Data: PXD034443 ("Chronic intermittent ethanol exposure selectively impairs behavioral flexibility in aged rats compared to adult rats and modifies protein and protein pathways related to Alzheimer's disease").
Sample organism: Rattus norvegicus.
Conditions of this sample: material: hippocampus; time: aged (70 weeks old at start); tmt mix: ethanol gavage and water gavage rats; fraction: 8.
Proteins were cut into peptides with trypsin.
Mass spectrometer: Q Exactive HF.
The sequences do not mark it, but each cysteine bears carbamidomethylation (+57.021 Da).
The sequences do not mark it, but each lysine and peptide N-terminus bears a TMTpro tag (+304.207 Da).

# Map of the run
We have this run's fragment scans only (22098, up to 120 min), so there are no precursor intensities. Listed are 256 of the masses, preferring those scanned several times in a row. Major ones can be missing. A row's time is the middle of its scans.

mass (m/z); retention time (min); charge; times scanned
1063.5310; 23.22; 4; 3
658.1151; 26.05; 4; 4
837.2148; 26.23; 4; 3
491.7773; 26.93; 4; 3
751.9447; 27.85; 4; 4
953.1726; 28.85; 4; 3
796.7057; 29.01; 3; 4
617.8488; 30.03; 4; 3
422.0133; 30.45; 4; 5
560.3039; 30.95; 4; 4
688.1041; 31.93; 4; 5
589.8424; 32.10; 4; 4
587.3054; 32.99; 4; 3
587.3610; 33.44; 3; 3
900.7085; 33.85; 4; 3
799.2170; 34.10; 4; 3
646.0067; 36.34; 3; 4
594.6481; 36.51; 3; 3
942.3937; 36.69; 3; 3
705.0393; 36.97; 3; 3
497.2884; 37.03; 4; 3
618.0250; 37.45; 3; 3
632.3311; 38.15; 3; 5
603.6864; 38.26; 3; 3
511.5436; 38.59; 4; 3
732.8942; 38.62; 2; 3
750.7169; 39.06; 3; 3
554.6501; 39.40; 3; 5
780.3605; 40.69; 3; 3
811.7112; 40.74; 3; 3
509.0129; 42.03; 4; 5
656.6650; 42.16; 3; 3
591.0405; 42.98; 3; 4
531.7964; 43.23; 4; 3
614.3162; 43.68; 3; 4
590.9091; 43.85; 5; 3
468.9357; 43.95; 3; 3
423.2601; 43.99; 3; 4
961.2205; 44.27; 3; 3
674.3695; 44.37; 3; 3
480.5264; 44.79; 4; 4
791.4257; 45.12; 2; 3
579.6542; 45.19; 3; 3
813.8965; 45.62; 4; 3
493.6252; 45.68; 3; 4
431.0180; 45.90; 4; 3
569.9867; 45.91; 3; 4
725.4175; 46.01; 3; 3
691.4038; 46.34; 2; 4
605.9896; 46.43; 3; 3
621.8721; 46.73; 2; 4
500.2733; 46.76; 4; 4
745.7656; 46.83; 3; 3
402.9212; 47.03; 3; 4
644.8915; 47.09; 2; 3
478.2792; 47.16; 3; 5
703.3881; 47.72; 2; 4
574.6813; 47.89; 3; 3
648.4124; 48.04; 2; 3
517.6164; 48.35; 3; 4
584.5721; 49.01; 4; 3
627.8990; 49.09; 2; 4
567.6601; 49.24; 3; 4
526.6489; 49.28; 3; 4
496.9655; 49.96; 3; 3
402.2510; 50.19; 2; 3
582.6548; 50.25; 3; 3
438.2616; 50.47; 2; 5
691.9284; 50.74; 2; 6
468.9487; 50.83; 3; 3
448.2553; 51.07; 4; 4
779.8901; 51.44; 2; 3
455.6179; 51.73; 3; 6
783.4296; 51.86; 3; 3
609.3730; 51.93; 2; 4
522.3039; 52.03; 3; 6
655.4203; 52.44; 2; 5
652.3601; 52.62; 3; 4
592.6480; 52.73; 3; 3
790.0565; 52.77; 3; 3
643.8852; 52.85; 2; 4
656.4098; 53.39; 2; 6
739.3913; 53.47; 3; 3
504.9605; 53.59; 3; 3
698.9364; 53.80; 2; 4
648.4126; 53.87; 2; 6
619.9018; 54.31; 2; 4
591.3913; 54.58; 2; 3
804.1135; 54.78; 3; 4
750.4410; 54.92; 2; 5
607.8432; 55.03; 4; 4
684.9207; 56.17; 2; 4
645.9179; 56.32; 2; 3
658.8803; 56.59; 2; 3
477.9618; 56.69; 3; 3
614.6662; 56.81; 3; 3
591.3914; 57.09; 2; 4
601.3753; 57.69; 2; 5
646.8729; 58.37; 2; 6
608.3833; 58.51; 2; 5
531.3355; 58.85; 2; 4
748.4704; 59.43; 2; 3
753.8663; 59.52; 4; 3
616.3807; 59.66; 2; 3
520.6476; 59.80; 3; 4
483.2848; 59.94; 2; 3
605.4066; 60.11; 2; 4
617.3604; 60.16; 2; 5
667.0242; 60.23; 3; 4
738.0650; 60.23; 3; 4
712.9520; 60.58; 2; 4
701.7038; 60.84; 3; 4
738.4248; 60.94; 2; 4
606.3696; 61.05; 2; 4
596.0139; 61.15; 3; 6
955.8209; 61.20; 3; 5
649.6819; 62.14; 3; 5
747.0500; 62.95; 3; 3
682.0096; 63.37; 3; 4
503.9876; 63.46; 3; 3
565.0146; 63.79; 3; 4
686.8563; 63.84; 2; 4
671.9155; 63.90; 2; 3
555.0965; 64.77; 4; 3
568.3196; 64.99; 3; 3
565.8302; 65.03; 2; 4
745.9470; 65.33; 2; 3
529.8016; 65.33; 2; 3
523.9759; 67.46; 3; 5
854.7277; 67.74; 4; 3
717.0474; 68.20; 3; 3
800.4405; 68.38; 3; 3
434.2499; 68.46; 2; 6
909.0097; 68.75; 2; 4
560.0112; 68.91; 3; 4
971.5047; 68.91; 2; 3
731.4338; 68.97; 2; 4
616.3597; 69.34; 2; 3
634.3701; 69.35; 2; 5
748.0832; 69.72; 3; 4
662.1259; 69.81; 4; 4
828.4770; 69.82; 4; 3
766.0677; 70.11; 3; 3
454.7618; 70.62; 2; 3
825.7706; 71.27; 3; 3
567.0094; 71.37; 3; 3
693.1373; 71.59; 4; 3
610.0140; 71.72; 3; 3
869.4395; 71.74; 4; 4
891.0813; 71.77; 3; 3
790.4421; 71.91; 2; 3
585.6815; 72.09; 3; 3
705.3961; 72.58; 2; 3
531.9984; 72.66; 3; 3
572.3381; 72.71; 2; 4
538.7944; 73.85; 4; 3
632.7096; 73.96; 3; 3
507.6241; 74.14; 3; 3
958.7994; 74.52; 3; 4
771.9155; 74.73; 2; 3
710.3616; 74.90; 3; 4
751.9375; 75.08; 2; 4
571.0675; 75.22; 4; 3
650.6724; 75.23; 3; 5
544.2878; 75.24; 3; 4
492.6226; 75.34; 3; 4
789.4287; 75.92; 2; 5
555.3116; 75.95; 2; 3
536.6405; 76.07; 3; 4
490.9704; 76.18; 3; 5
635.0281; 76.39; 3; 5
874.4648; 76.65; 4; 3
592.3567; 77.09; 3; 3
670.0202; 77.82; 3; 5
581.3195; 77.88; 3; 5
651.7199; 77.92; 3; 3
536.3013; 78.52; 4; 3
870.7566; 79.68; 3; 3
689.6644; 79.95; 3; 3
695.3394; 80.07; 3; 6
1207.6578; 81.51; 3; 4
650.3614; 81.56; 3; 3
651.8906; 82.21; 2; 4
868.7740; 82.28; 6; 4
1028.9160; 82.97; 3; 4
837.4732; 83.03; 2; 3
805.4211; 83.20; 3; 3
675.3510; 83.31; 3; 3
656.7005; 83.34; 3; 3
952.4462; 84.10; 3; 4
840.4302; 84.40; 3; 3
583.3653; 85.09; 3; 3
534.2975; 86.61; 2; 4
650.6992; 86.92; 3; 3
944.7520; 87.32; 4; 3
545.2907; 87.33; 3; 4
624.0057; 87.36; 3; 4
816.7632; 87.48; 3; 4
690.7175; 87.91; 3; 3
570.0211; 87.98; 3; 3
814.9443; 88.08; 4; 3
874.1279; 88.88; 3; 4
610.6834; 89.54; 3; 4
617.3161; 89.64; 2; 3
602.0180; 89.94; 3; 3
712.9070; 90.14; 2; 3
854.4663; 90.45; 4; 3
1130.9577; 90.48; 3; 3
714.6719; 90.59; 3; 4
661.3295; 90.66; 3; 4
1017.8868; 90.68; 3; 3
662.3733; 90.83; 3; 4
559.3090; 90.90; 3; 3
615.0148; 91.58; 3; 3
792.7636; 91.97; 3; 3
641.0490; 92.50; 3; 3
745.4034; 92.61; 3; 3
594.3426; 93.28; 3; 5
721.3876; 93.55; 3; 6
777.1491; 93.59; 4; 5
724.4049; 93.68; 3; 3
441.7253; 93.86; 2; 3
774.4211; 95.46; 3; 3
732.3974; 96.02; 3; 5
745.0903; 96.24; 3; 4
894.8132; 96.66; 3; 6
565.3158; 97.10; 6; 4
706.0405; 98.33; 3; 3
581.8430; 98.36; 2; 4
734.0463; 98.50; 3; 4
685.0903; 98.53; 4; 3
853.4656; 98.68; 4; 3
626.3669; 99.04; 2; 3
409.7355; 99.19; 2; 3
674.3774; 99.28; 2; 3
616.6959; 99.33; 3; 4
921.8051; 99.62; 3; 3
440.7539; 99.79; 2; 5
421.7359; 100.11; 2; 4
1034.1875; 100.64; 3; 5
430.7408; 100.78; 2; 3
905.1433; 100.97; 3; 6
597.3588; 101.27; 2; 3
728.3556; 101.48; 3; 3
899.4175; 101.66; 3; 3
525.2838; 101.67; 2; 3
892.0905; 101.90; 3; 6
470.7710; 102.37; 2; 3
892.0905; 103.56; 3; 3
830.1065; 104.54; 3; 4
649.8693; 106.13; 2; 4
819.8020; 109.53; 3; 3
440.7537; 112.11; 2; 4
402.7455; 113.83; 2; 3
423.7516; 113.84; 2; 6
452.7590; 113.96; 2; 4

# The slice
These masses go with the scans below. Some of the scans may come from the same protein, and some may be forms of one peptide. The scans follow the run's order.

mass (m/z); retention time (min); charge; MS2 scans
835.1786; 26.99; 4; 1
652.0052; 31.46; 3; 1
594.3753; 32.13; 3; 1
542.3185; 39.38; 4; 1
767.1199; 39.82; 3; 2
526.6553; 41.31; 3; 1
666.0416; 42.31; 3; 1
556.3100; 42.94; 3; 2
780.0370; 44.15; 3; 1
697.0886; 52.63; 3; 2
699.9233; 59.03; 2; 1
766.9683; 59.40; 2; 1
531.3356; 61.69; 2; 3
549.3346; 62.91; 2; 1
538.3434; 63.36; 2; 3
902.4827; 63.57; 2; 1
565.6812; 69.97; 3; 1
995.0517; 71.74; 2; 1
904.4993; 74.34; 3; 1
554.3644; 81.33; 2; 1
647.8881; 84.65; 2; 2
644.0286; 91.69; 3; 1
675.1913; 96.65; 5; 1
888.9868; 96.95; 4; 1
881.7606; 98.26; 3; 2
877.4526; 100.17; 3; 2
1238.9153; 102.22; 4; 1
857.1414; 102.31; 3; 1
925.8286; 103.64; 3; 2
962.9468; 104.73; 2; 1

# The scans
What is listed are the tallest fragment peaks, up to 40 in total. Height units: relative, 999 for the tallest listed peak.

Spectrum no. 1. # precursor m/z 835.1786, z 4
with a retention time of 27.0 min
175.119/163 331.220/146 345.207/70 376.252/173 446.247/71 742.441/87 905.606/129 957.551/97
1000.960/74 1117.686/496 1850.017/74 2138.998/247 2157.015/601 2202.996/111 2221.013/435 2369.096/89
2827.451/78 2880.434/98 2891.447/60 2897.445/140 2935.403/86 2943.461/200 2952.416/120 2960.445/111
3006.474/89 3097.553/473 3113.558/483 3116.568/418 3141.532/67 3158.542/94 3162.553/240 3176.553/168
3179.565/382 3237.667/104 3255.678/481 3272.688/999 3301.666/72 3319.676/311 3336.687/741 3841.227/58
Marked peaks: nothing assigned
Best hit: unknown

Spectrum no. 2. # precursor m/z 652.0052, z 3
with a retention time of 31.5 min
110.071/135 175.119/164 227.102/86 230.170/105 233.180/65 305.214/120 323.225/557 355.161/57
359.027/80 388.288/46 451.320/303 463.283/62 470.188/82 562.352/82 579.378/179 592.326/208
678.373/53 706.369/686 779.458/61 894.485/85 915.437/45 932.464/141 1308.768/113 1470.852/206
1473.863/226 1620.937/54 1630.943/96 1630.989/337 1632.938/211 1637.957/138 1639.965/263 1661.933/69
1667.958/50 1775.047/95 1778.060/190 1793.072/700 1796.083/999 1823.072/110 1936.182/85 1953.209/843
Marked peaks: 305.214: intact tag, 355.161: internal-PEQ, 451.320: y1, 463.283: b2, 470.188: internal-ENPE, 562.352: y2-NH3, 579.378: y2, 592.326: b3, 678.373: a4, 706.369: b4, 779.458: y4, 894.485: y5, 915.437: b6-NH3, 932.464: b6
Best hit: SAENPEQDEAQK
Chance of being right: 0.99
Alternatives: none found
From: Sterol O-acyltransferase 1 (Soat1, O70536)

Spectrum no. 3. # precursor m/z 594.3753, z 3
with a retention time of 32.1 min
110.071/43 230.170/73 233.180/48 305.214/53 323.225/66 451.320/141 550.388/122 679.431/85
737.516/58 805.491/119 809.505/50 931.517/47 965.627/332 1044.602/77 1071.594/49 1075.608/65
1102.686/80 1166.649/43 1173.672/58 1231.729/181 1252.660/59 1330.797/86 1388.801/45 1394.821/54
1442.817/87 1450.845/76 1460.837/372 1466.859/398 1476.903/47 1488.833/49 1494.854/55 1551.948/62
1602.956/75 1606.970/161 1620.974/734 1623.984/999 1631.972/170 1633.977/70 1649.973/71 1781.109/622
Marked peaks: 110.071: H immonium, 305.214: intact tag, 451.320: y1, 550.388: y2, 679.431: y3, 737.516: b1, 931.517: y5, 965.627: b3, 1044.602: y6, 1102.686: b4, 1231.729: b5, 1330.797: b6, 1781.109: parent
Best hit: KLDHEVK
Chance of being right: 0.99
Alternatives: none found
From: Biogenesis of lysosome-related organelles complex 1 subunit 1 (Bloc1s1, D3ZKU7)

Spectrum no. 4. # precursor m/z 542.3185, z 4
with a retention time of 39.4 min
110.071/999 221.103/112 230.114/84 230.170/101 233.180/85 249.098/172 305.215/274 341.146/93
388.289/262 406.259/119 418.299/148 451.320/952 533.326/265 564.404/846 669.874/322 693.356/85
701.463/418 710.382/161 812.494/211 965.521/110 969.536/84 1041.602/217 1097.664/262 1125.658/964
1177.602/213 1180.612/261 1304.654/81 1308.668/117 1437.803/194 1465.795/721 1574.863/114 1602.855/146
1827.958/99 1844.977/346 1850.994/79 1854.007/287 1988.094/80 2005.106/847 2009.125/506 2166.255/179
Marked peaks: 110.071: H immonium, 305.215: intact tag, 341.146: internal-PDQ, 418.299: b1, 451.320: y1, 533.326: b2, 564.404: y2, 693.356: b3, 701.463: y3, 812.494: y4-NH3, 1041.602: y6, 1097.664: a4, 1125.658: b4, 1437.803: a7, 1465.795: b7, 1574.863: a8, 1602.855: b8, 2166.255: parent
Best hit: LDCKPDQHLK
Chance of being right: 0.99
Alternatives: none found
From: Zinc finger FYVE domain-containing protein 1 (Zfyve1, D4A3T4)

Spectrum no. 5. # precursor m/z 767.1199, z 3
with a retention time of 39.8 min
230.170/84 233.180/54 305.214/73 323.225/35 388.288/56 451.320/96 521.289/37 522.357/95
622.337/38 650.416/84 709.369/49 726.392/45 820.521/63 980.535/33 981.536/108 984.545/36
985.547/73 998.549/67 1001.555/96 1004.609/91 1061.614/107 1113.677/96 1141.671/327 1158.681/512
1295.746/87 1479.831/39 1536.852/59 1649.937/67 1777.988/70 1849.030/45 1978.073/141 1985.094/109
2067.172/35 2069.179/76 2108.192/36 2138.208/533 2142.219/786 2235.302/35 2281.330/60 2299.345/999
Marked peaks: 305.214: intact tag, 451.320: y1, 521.289: b2, 522.357: y2, 622.337: b3, 650.416: y3, 709.369: b4, 820.521: y5, 1004.609: y7, 1113.677: a5, 1141.671: b5, 1158.681: y9, 1295.746: b7, 1479.831: b9, 1536.852: b10, 1649.937: b11, 1777.988: b12, 1849.030: b13, 2299.345: parent
Best hit: SETSKPGPSGLQAK
Chance of being right: 0.99
Alternatives: none found
From: E3 ubiquitin-protein ligase TRIP12 (Trip12, F1LP64)

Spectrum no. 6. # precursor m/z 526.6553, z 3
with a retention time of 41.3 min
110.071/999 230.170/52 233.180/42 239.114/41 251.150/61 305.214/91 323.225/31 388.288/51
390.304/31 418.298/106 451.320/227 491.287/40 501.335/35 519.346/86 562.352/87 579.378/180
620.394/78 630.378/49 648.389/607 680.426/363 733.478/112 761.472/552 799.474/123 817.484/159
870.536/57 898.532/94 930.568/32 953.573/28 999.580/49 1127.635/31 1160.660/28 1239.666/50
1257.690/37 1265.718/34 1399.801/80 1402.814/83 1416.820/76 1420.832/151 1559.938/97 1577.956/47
Marked peaks: 110.071: H immonium, 239.114: internal-HT, 251.150: internal-LH, 305.214: intact tag, 390.304: a1, 418.298: b1, 451.320: y1, 491.287: b6-H2O²⁺, 501.335: b2-H2O, 519.346: b2, 562.352: y2-NH3, 579.378: y2, 620.394: a3, 630.378: b3-H2O, 648.389: b3, 680.426: y3, 733.478: a4, 761.472: b4, 799.474: y4-H2O, 817.484: y4, 870.536: a5, 898.532: b5, 930.568: y5, 999.580: b6, 1127.635: b7, 1160.660: y7, 1577.956: parent
Best hit: LTELHTQK
Chance of being right: 0.99
Alternatives: none found
From: Serine/threonine-protein kinase MRCK alpha (Cdc42bpa, O54874)

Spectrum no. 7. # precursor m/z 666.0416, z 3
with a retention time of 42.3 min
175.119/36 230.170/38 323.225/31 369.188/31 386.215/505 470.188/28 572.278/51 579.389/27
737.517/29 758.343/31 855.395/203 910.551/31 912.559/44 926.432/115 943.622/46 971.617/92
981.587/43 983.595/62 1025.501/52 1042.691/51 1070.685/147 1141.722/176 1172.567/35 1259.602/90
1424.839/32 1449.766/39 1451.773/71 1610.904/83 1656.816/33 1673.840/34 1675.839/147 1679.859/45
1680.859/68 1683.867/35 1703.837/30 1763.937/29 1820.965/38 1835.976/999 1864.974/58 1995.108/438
Marked peaks: 175.119: y1, 369.188: y4-NH3, 386.215: y4, 470.188: internal-PGEAD, 572.278: y6, 737.517: b1, 758.343: y8, 855.395: y9, 926.432: y10, 943.622: a3, 971.617: b3, 1025.501: y11, 1042.691: a4, 1070.685: b4, 1141.722: b5, 1172.567: y12, 1259.602: y13, 1424.839: b8, 1610.904: b10
Best hit: KSFVAPGEADGPGR
Chance of being right: 0.99
Alternatives: none found
From: Centrosomal protein 170B (Cep170b, D4A1G8)

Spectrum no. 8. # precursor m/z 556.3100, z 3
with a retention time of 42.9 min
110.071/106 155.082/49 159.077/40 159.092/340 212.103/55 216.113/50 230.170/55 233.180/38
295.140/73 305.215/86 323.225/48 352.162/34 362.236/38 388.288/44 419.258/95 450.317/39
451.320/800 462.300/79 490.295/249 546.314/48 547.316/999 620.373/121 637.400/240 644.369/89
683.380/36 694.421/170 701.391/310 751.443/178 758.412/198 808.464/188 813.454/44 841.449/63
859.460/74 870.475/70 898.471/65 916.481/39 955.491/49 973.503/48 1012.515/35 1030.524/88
Marked peaks: 155.082: internal-GP, 159.077: internal-GT, 159.092: W immonium, 212.103: internal-GPG, 305.215: intact tag, 362.236: b1, 419.258: b2, 451.320: y1, 462.300: a3, 490.295: b3, 547.316: b4, 620.373: y2-NH3, 637.400: y2, 644.369: b5, 683.380: b6-H2O, 694.421: y3, 701.391: b6, 751.443: y4, 758.412: b7, 808.464: y5, 841.449: b8-H2O, 859.460: b8, 898.471: b9-H2O, 916.481: b9, 955.491: b10-H2O, 973.503: b10, 1012.515: b11-H2O, 1030.524: b11
Best hit: GGAGPGGTGGGWK
Chance of being right: 0.99
Alternatives: none found
From: Golgi apparatus protein 1 (Glg1, Q62638)

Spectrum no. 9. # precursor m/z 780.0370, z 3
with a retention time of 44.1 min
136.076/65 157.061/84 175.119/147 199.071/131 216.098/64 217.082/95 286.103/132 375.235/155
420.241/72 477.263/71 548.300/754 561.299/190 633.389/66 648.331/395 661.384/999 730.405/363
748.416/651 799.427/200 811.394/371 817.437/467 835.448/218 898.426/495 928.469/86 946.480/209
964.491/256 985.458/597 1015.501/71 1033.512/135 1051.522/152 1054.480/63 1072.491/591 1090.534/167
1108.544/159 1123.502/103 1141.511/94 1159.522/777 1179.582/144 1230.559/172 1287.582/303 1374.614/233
Marked peaks: 136.076: Y immonium, 175.119: y1, 199.071: internal-SE-H2O, 216.098: internal-SGA, 217.082: internal-SE, 375.235: y3, 420.241: b1, 477.263: b2, 548.300: b3, 561.299: y5, 633.389: a4, 648.331: y6, 661.384: b4, 730.405: b5-H2O, 748.416: b5, 811.394: y7, 817.437: b6-H2O, 835.448: b6, 898.426: y8, 946.480: b7-H2O, 964.491: b7, 985.458: y9, 1033.512: b8-H2O, 1051.522: b8, 1054.480: y10-H2O, 1072.491: y10, 1090.534: b9-H2O, 1108.544: b9, 1141.511: y11-H2O, 1159.522: y11, 1179.582: b10, 1230.559: y12, 1287.582: y13, 1374.614: y14
Best hit: DGALSSESGASSSSYSGESLR
Chance of being right: 0.99
Alternatives: none found
From: Coiled-coil domain containing 177 (Ccdc177, D4A8V2)

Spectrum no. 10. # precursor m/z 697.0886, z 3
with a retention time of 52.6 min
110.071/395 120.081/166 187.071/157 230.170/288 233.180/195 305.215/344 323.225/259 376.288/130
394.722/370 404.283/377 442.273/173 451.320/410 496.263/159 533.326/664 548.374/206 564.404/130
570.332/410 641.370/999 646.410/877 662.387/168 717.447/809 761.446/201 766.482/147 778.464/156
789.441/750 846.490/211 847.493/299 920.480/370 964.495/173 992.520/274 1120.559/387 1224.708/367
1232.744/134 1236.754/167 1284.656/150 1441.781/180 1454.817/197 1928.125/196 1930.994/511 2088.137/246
Marked peaks: 305.215: intact tag, 451.320: y1, 564.404: y2, 662.387: b6²⁺, 766.482: y4, 1224.708: b5, 1454.817: b7
Best hit: KTQEEVMALK
Chance of being right: 0.90
Alternatives: none found
From: ERC protein 2 (Erc2, Q8K3M6)

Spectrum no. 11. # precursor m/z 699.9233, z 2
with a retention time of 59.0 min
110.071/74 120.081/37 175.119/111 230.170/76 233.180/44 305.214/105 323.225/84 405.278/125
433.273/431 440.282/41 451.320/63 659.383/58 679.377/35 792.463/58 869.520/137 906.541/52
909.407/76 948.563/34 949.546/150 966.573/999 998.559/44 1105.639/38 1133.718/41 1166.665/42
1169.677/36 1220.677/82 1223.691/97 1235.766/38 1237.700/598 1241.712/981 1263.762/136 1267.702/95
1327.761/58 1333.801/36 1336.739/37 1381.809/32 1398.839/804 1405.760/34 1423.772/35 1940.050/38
Marked peaks: 175.119: y1, 305.214: intact tag, 405.278: a1, 433.273: b1, 659.383: y7, 869.520: y9, 948.563: y10-H2O, 949.546: y10-NH3, 966.573: y10, 998.559: b8, 1398.839: parent
Best hit: QPPLGGSGLLR
Chance of being right: 0.99
Alternatives: none found
From: LysM and putative peptidoglycan-binding domain-containing protein 1 (Lysmd1, Q5HZA4)

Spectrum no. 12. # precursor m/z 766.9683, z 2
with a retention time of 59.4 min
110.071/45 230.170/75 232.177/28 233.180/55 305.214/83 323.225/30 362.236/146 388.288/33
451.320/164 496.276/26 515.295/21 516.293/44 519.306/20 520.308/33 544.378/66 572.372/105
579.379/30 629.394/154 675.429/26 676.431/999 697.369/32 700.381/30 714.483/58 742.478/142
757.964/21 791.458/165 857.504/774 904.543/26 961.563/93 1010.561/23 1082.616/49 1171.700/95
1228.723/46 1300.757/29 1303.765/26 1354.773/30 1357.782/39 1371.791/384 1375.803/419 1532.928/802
Marked peaks: 305.214: intact tag, 362.236: b1, 451.320: y1, 496.276: internal-PLGID, 544.378: a3, 572.372: b3, 579.379: y2, 629.394: b4, 676.431: y3, 714.483: a5, 742.478: b5, 757.964: parent-H2O²⁺, 791.458: y4, 857.504: b6, 904.543: y5, 961.563: y6, 1082.616: b8, 1171.700: y8, 1532.928: parent
Best hit: GPLGIDPQK
Chance of being right: 0.99
Alternatives: none found
From: Serine/threonine-protein kinase MRCK alpha (Cdc42bpa, O54874)

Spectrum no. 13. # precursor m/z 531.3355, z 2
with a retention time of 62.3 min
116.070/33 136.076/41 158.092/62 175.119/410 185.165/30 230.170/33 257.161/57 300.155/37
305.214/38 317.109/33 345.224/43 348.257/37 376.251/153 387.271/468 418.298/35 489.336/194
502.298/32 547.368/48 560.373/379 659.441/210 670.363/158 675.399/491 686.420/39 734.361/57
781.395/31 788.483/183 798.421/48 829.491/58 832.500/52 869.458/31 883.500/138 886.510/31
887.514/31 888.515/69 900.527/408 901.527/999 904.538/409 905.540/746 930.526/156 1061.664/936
Marked peaks: 158.092: y1-NH3, 175.119: y1, 257.161: y2-NH3, 300.155: internal-LAD, 305.214: intact tag, 348.257: a1, 376.251: b1, 387.271: y3, 489.336: b2, 502.298: y4, 560.373: b3, 675.399: b4, 686.420: y6, 788.483: b5, 1061.664: parent
Best hit: ALADLVR
Chance of being right: 0.99
Alternatives: none found
From: Coiled-coil domain containing 177 (Ccdc177, D4A8V2)

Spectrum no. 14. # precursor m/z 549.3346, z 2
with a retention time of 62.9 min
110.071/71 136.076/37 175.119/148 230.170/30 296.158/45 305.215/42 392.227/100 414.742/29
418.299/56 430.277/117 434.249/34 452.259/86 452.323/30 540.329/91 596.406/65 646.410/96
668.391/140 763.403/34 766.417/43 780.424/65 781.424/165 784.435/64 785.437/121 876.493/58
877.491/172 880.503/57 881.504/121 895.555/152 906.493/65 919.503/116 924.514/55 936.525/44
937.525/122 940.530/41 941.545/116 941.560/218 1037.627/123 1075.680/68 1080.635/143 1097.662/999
Marked peaks: 175.119: y1, 305.215: intact tag, 418.299: b1, 430.277: y4, 540.329: parent-H2O²⁺, 668.391: b3, 1097.662: parent
Best hit: IIDAALR + a sodium ion in place of a proton (+21.982 Da) (site open)
Chance of being right: 0.30
Alternatives: none found
From: Cytochrome c oxidase subunit 5A, mitochondrial (Cox5a, P11240), if the peptide is right

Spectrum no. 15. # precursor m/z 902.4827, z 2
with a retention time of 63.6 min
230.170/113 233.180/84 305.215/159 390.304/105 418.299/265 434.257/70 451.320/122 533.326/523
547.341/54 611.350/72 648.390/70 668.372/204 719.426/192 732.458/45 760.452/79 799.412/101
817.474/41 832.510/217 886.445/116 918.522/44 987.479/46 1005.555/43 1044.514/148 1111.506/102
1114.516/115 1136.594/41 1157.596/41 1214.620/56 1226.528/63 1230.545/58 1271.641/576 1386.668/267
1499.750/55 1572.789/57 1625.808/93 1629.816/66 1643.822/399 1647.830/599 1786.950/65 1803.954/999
Marked peaks: 305.215: intact tag, 390.304: a1, 418.299: b1, 451.320: y1, 533.326: b2, 611.350: y2, 668.372: y3, 732.458: a5, 760.452: b5, 799.412: y4, 817.474: b6, 886.445: y5, 918.522: b7, 1005.555: b8, 1044.514: y7, 1136.594: b9, 1157.596: y8, 1214.620: y9, 1271.641: y10, 1386.668: y11, 1803.954: parent
Best hit: LN(deam)GGLGTSMGCK
Chance of being right: 0.99
Alternatives: none found
From: UTP--glucose-1-phosphate uridylyltransferase (Ugp2, A0A9K3Y8H8)

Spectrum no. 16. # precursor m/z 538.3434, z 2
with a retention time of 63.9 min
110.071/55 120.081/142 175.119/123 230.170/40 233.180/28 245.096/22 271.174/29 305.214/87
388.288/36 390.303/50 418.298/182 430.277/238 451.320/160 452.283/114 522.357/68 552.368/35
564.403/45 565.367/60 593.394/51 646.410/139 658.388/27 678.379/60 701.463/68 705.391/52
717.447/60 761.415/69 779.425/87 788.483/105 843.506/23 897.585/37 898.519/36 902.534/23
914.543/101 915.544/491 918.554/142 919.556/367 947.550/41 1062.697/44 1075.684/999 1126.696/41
Marked peaks: 175.119: y1, 271.174: y2-NH3, 305.214: intact tag, 390.303: a1, 418.298: b1, 430.277: y4, 646.410: b3, 658.388: y6, 717.447: b4, 788.483: b5, 1075.684: parent
Best hit: IIDAALR
Chance of being right: 0.99
Alternatives: none found
From: Cytochrome c oxidase subunit 5A, mitochondrial (Cox5a, P11240)

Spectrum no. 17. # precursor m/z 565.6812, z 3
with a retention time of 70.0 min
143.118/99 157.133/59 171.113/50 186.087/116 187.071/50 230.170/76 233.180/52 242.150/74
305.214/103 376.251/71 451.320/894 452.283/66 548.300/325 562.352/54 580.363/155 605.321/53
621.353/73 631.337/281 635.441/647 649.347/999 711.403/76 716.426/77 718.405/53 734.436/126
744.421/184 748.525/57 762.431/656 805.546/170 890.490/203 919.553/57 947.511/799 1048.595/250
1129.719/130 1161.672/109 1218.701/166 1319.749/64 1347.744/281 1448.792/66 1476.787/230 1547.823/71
Marked peaks: 143.118: internal-GI-CO, 171.113: internal-GI, 186.087: internal-QG, 242.150: internal-LQ, 305.214: intact tag, 376.251: b1, 451.320: y1, 548.300: b3, 621.353: a4, 631.337: b4-H2O, 635.441: y3, 649.347: b4, 734.436: a5, 744.421: b5-H2O, 748.525: y4, 762.431: b5, 805.546: y5, 890.490: b6, 947.511: b7, 1129.719: y8-H2O
Best hit: AGDTLQGIALK
Chance of being right: 0.99
Alternatives: none found
From: a variant or close relative of LysM and putative peptidoglycan-binding domain-containing protein 1 (Lysmd1, Q5HZA4)

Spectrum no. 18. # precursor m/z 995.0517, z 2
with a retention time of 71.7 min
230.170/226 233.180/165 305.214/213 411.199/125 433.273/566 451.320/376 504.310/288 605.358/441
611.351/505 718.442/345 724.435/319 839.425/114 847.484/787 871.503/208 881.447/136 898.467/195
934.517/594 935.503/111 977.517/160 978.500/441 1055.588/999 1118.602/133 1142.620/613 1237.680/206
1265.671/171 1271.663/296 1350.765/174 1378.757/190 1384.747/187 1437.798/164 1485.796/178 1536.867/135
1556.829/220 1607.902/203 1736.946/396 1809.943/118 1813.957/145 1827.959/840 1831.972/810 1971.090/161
Marked peaks: 305.214: intact tag, 433.273: b1, 451.320: y1, 504.310: b2, 605.358: b3, 611.351: y2, 718.442: b4, 724.435: y3, 847.484: b5, 871.503: y4, 934.517: b6, 1055.588: y6, 1118.602: b8, 1142.620: y7, 1237.680: a9, 1265.671: b9, 1271.663: y8, 1350.765: a10, 1378.757: b10, 1384.747: y9, 1485.796: y10, 1556.829: y11
Best hit: QATLESPSFLCK
Chance of being right: 0.99
Alternatives: none found
From: Guanylate cyclase soluble subunit alpha-2 (Gucy1a2, Q9WVI4)

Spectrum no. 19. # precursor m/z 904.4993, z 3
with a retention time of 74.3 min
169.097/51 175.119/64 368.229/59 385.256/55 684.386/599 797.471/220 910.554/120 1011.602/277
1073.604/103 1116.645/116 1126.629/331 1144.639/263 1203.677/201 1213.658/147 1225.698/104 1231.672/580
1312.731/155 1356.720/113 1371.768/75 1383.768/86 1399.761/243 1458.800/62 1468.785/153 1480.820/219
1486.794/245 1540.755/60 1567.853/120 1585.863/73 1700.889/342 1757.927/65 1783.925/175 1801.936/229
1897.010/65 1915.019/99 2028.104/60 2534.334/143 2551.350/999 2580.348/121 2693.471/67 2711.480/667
Marked peaks: 169.097: internal-PA, 175.119: y1, 368.229: y3-NH3, 385.256: y3, 684.386: y6, 797.471: y7, 910.554: y8, 1011.602: y9, 1073.604: b8, 1116.645: a9, 1126.629: y10, 1144.639: b9, 1203.677: a10, 1213.658: b10-H2O, 1225.698: y11, 1231.672: b10, 1312.731: y12, 1371.768: a12, 1383.768: y13, 1399.761: b12, 1458.800: a13, 1468.785: b13-H2O, 1480.820: y14, 1486.794: b13, 1567.853: y15, 1585.863: b14, 1700.889: b15, 1783.925: b16-H2O, 1801.936: b16, 1897.010: b17-H2O, 1915.019: b17, 2028.104: b18, 2711.480: parent
Best hit: ARPAAQSSASPASVDTLLPAMPLR
Chance of being right: 0.99
Alternatives: none found
From: Centrosomal protein 170B (Cep170b, D4A1G8)

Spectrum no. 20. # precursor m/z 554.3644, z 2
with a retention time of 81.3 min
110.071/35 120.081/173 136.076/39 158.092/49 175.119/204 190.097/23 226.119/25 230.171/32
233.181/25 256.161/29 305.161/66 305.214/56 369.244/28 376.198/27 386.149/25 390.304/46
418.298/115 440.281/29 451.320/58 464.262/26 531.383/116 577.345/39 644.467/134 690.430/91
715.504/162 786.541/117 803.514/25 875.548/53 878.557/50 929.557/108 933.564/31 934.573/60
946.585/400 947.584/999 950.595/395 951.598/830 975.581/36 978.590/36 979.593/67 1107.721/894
Marked peaks: 120.081: F immonium, 158.092: y1-NH3, 175.119: y1, 305.161: y2-NH3, 305.214: intact tag, 376.198: y3-NH3, 390.304: a1, 418.298: b1, 464.262: y4, 531.383: b2, 577.345: y5, 644.467: b3, 690.430: y6, 715.504: b4, 786.541: b5, 1107.721: parent
Best hit: IILAAFR
Chance of being right: 0.99
Alternatives: none found
From: V-type proton ATPase subunit H (Atp6v1h, A0A8I5ZWI2)

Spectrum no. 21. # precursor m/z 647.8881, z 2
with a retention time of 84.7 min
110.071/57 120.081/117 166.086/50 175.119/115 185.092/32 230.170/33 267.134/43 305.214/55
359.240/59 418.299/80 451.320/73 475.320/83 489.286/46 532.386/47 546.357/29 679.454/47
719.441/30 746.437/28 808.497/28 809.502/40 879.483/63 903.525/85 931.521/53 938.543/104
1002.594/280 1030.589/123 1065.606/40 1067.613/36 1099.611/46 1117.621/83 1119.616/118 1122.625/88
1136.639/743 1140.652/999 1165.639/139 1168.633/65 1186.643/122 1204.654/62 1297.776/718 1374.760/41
Marked peaks: 120.081: F immonium, 175.119: y1, 305.214: intact tag, 359.240: y3, 418.299: b1
Best hit: LLFEELAR
Chance of being right: 0.90
Alternatives: none found
From: Pyruvate kinase PKM (Pkm, P11980)

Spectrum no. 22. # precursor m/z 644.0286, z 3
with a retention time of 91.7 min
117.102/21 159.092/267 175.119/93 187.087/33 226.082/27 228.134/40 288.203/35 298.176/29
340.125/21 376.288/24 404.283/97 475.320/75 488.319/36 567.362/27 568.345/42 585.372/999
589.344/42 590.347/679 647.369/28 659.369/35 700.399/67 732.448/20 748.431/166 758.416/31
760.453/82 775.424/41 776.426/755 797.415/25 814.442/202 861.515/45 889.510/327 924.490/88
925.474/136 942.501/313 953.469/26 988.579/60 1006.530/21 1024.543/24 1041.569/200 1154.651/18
Marked peaks: 159.092: W immonium, 175.119: y1, 228.134: internal-VQ, 288.203: y2, 298.176: internal-PSL, 376.288: a1, 404.283: b1, 475.320: b2, 488.319: y4, 567.362: y5-H2O, 568.345: y5-NH3, 585.372: y5, 590.347: b3, 700.399: y6, 748.431: a4, 758.416: b4-H2O, 776.426: b4, 797.415: y7-NH3, 814.442: y7, 861.515: a5, 889.510: b5, 924.490: y8-H2O, 925.474: y8-NH3, 942.501: y8, 988.579: b6, 1024.543: y9-NH3, 1041.569: y9, 1154.651: y10
Best hit: VADWLVQNDPSLLR
Chance of being right: 0.99
Alternatives: none found
From: Centrosomal protein 170B (Cep170b, D4A1G8)

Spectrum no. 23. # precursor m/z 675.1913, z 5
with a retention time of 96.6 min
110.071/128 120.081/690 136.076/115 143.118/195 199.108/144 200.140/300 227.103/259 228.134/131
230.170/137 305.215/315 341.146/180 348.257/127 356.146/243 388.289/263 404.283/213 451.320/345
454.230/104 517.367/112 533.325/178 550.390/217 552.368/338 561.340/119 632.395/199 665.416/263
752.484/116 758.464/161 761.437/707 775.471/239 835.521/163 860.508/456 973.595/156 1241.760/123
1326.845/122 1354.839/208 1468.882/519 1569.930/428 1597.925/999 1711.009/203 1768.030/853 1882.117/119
Marked peaks: 305.215: intact tag, 356.146: internal-PEE, 404.283: b1, 517.367: b2, 550.390: y2, 665.416: y3, 835.521: y5, 1241.760: b8, 1326.845: a9, 1354.839: b9, 1468.882: b10, 1569.930: a11, 1597.925: b11, 1711.009: b12, 1768.030: b13
Best hit: VIQELRPTLNELGISTPEELGLDKV
Chance of being right: 0.90
Alternatives: none found
From: Cytochrome c oxidase subunit 5A, mitochondrial (Cox5a, P11240)

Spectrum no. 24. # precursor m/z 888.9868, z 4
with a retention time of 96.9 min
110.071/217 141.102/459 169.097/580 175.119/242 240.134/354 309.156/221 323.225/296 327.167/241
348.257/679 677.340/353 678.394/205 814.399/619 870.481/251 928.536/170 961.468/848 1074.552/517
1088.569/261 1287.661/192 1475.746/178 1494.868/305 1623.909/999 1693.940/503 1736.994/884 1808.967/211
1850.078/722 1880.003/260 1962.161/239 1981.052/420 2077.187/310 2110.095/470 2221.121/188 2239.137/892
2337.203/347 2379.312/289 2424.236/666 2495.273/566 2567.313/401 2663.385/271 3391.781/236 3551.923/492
Marked peaks: 110.071: H immonium, 175.119: y1, 677.340: y6, 814.399: y7, 961.468: y8, 1074.552: y9, 1287.661: y11, 1475.746: y13, 1494.868: b8, 1623.909: b9, 1736.994: b10, 1850.078: b11
Best hit: LALSEEDKEIIIDSTNVIFHCAATVR
Chance of being right: 0.90
Alternatives: none found
From: Fatty acyl-CoA reductase 1 (Far1, Q66H50)

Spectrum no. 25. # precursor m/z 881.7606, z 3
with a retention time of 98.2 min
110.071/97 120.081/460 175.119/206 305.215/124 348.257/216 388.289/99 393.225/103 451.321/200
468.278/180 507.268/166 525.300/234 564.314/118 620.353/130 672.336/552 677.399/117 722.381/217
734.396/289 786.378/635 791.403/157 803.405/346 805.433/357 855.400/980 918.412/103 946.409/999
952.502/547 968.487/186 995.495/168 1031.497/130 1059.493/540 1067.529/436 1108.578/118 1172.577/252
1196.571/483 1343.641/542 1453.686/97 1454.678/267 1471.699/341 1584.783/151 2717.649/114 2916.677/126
Marked peaks: 120.081: F immonium, 175.119: y1, 305.215: intact tag, 393.225: y3, 468.278: b1, 507.268: y4, 525.300: b2, 620.353: y5, 672.336: b3, 722.381: b4-CH4SO, 734.396: y6, 786.378: b4, 805.433: y7, 918.412: a5, 946.409: b5, 952.502: y8, 995.495: b6-CH4SO, 1031.497: a6, 1059.493: b6, 1067.529: y9, 1108.578: b7-CH4SO, 1172.577: b7, 1196.571: y10, 1343.641: y11, 1453.686: y12-H2O, 1454.678: y12-NH3, 1471.699: y12, 1584.783: y13
Best hit: YGM(ox)NCLIQFEDFANLNAFR
Chance of being right: 0.99
Alternatives: none found
From: NADP-dependent malic enzyme (Me1, P13697)

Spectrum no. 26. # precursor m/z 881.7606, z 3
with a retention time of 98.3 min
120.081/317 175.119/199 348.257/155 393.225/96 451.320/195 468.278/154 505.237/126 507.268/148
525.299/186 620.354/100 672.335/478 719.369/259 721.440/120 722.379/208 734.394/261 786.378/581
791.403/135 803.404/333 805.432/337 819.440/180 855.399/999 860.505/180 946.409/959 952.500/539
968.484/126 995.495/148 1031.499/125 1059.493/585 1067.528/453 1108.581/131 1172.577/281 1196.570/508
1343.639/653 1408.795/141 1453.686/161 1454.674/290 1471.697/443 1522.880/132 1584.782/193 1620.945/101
Same precursor as scan 25 and at about the same time. Recurring here: that scan's y6, y7, y8, y9, y10, y11, y12 and y13.
Marked peaks: 120.081: F immonium, 175.119: y1, 393.225: y3, 468.278: b1, 507.268: y4, 525.299: b2, 620.354: y5, 672.335: b3, 722.379: b4-CH4SO, 734.394: y6, 786.378: b4, 805.432: y7, 946.409: b5, 952.500: y8, 995.495: b6-CH4SO, 1031.499: a6, 1059.493: b6, 1067.528: y9, 1108.581: b7-CH4SO, 1172.577: b7, 1196.570: y10, 1343.639: y11, 1453.686: y12-H2O, 1454.674: y12-NH3, 1471.697: y12, 1584.782: y13
Best hit: YGM(ox)NCLIQFEDFANLNAFR
Chance of being right: 0.99
Alternatives: none found
From: NADP-dependent malic enzyme (Me1, P13697)

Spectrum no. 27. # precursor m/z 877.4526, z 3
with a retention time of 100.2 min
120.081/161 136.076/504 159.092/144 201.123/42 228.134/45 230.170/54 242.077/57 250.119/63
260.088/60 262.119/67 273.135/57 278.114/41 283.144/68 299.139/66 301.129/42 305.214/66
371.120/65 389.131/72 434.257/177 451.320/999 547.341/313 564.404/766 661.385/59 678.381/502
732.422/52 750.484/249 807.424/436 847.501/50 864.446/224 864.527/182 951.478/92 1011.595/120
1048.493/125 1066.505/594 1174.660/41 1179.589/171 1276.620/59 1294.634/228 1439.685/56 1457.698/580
Marked peaks: 120.081: F immonium, 136.076: Y immonium, 159.092: W immonium, 228.134: internal-LN, 242.077: internal-GSD-H2O, 250.119: internal-NY-CO, 260.088: internal-GSD, 262.119: internal-FN, 273.135: internal-NW-CO, 278.114: internal-NY, 301.129: internal-NW, 305.214: intact tag, 389.131: internal-EGSD, 434.257: b1, 451.320: y1, 547.341: b2, 564.404: y2, 678.381: b3, 750.484: y3, 807.424: b4, 847.501: y4-NH3, 864.446: b5, 864.527: y4, 951.478: b6, 1011.595: y5, 1048.493: b7-H2O, 1066.505: b7, 1174.660: y6, 1179.589: b8
Best hit: ELMEGSDLNYYFNWIK
Chance of being right: 0.99
Alternatives: none found
From: V-type proton ATPase subunit H (Atp6v1h, A0A8I5ZWI2)

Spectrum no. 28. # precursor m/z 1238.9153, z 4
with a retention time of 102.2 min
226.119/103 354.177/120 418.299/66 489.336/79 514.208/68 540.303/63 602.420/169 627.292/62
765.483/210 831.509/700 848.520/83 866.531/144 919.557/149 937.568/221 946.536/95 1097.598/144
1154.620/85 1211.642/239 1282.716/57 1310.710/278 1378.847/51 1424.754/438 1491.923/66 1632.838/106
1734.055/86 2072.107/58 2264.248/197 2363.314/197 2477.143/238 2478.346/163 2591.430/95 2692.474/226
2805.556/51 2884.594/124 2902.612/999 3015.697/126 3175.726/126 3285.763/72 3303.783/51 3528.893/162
Marked peaks: 226.119: internal-PQ, 354.177: internal-PQQ, 418.299: b1, 489.336: b2, 514.208: internal-PQQC, 540.303: internal-PITLD, 602.420: b3, 627.292: internal-PQQCL, 765.483: b4, 831.509: y7, 848.520: b5-H2O, 866.531: b5, 919.557: b6-H2O, 937.568: b6, 946.536: y8, 1097.598: b7, 1154.620: b8, 1211.642: b9, 1282.716: a10, 1310.710: b10, 1378.847: y9, 1424.754: b11, 1491.923: y10, 1632.838: b13-NH3, 1734.055: y12, 2264.248: y17, 2363.314: y18, 2478.346: y19, 2591.430: y20, 2692.474: y21, 2805.556: y22, 2884.594: y23-H2O, 2902.612: y23, 3015.697: y24, 3175.726: y25, 3285.763: y26-H2O, 3303.783: y26, 3528.893: y28
Best hit: LALYTACGGVNPQQCLPITLDVGTENEELLKDPLYIGLR
Chance of being right: 0.99
Alternatives: none found
From: NADP-dependent malic enzyme (Me1, P13697)

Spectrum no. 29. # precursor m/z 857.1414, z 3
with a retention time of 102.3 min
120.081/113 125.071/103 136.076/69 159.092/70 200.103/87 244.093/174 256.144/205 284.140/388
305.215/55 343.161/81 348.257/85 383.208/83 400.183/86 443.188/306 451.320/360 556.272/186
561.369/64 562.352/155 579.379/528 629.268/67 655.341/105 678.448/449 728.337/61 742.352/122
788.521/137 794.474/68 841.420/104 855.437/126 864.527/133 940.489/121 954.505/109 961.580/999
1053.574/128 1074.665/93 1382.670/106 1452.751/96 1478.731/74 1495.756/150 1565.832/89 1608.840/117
Marked peaks: nothing assigned
Best hit: no reliable match

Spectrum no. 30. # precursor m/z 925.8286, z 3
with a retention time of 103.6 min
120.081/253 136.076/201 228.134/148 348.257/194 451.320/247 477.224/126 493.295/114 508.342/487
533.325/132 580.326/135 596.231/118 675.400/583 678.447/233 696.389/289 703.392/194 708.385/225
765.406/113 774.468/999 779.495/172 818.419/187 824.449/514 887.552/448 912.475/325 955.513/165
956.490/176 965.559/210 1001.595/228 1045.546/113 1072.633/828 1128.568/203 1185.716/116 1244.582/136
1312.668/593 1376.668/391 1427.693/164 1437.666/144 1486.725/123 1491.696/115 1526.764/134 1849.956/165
Marked peaks: 228.134: internal-IN, 477.224: y4, 675.400: b3, 703.392: y6, 774.468: b4, 818.419: y7, 887.552: b5, 1001.595: b6, 1045.546: y9, 1072.633: b7, 1185.716: b8, 1312.668: y12-CH4SO, 1376.668: y12, 1427.693: y13-CH4SO, 1491.696: y13, 1526.764: y14-CH4SO
Best hit: QLEVINAIVDPSM(ox)NLDLLMGNR
Chance of being right: 0.99
Alternatives: none found
From: Centrosomal protein 170B (Cep170b, D4A1G8)

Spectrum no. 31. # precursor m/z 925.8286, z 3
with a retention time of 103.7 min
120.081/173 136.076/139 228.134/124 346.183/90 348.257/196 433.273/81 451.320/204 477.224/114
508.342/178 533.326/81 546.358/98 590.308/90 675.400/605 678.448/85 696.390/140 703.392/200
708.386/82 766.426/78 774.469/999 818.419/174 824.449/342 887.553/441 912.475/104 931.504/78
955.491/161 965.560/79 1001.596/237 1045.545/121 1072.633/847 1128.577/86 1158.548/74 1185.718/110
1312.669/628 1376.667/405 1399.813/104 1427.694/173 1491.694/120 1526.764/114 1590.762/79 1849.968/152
The same precursor as scan 30 and at about the same time. Shared peaks include that scan's b7, b8, y4, y6, y7, y9, y12 and y13.
Marked peaks: 228.134: internal-IN, 346.183: y3, 433.273: b1, 477.224: y4, 546.358: b2, 590.308: y5, 675.400: b3, 703.392: y6, 774.469: b4, 818.419: y7, 887.553: b5, 931.504: y8, 1001.596: b6, 1045.545: y9, 1072.633: b7, 1128.577: y10-CH4SO, 1185.718: b8, 1312.669: y12-CH4SO, 1376.667: y12, 1399.813: b10, 1427.694: y13-CH4SO, 1491.694: y13, 1526.764: y14-CH4SO, 1590.762: y14
Best hit: QLEVINAIVDPSM(ox)NLDLLMGNR
Chance of being right: 0.99
Alternatives: none found
From: Centrosomal protein 170B (Cep170b, D4A1G8)

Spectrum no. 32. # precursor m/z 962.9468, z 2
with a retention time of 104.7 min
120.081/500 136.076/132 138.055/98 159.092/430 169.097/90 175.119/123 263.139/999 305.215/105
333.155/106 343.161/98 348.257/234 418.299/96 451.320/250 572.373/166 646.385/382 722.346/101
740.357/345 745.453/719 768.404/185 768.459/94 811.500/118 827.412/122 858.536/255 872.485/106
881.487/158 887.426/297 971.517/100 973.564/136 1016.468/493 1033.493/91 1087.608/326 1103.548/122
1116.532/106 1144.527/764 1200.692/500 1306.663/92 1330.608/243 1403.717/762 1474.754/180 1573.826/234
Marked peaks: 120.081: F immonium, 159.092: W immonium, 263.139: y2, 305.215: intact tag, 333.155: internal-FNA, 722.346: b4-H2O, 740.357: b4, 887.426: b5, 1016.468: b6, 1116.532: a7, 1144.527: b7, 1330.608: b8
Best hit: SCSTFEQWFNAPF
Chance of being right: 0.99
Alternatives: none found
From: SWI/SNF-related matrix-associated actin-dependent regulator of chromatin subfamily A member 4 (Smarca4, Q8K1P7)

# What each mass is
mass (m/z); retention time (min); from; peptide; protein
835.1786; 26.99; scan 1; unassigned; -
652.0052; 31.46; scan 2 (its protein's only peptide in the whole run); SAENPEQDEAQK; Soat1 (rests on one peptide)
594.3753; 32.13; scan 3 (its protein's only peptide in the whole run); KLDHEVK; Bloc1s1 (rests on one peptide)
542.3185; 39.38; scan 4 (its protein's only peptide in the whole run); LDCKPDQHLK; Zfyve1 (rests on one peptide)
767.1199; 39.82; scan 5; SETSKPGPSGLQAK; Trip12
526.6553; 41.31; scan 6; LTELHTQK; Cdc42bpa
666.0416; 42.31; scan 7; KSFVAPGEADGPGR; Cep170b
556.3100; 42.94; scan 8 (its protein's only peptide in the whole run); GGAGPGGTGGGWK; Glg1 (rests on one peptide)
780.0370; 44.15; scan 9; DGALSSESGASSSSYSGESLR; Ccdc177
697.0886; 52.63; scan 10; KTQEEVMALK; Erc2
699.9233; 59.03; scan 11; QPPLGGSGLLR; Lysmd1
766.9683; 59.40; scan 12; GPLGIDPQK; Cdc42bpa
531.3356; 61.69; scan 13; ALADLVR; Ccdc177
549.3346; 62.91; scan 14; IIDAALR with a sodium ion in place of a proton (+21.982 Da); the site is not settled (only a guess); Cox5a, if the peptide is right
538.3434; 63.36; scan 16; IIDAALR; Cox5a
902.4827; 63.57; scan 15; LN(deam)GGLGTSMGCK; Ugp2
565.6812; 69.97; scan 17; AGDTLQGIALK; a variant or close relative of Lysmd1
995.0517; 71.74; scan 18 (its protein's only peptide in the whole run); QATLESPSFLCK; Gucy1a2 (rests on one peptide)
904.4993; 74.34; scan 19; ARPAAQSSASPASVDTLLPAMPLR; Cep170b
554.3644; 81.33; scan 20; IILAAFR; Atp6v1h
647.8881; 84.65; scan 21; LLFEELAR; Pkm
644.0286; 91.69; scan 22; VADWLVQNDPSLLR; Cep170b
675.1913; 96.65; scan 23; VIQELRPTLNELGISTPEELGLDKV; Cox5a
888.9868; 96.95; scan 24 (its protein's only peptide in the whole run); LALSEEDKEIIIDSTNVIFHCAATVR; Far1 (rests on one peptide)
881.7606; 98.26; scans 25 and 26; YGM(ox)NCLIQFEDFANLNAFR; Me1
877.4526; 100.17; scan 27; ELMEGSDLNYYFNWIK; Atp6v1h
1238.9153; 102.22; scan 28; LALYTACGGVNPQQCLPITLDVGTENEELLKDPLYIGLR; Me1
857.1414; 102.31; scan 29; unassigned; -
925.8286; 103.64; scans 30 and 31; QLEVINAIVDPSM(ox)NLDLLMGNR; Cep170b
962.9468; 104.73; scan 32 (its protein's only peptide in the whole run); SCSTFEQWFNAPF; Smarca4 (rests on one peptide)

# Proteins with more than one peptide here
- Scans 6 and 12: 2 peptides of Serine/threonine-protein kinase MRCK alpha (Cdc42bpa, O54874). These scans cover residues 586-593 and 1071-1079 of its 1732 residues.
- Scans 7, 19, 22, 30 and 31: 4 peptides of Centrosomal protein 170B (Cep170b, D4A1G8). These scans cover residues 314-327, 801-814, 1491-1512 and 1525-1548 of its 1575 residues.
- Scans 9 and 13: 2 peptides of Coiled-coil domain containing 177 (Ccdc177, D4A8V2). These scans cover residues 111-117 and 236-256 of its 702 residues.
- Scans 11 and 17: 2 peptides of LysM and putative peptidoglycan-binding domain-containing protein 1 (Lysmd1, Q5HZA4) or of its close relatives.
- Scans 16 and 23: 2 peptides of Cytochrome c oxidase subunit 5A, mitochondrial (Cox5a, P11240). These scans cover residues 84-90 and 122-146 of its 146 residues. Scan 14 may belong here too.
- Scans 20 and 27: 2 peptides of V-type proton ATPase subunit H (Atp6v1h, A0A8I5ZWI2). These scans cover residues 154-169 and 284-290 of its 491 residues.
- Scans 25, 26 and 28: 2 peptides of NADP-dependent malic enzyme (Me1, P13697). These scans cover residues 174-212 and 236-254 of its 572 residues.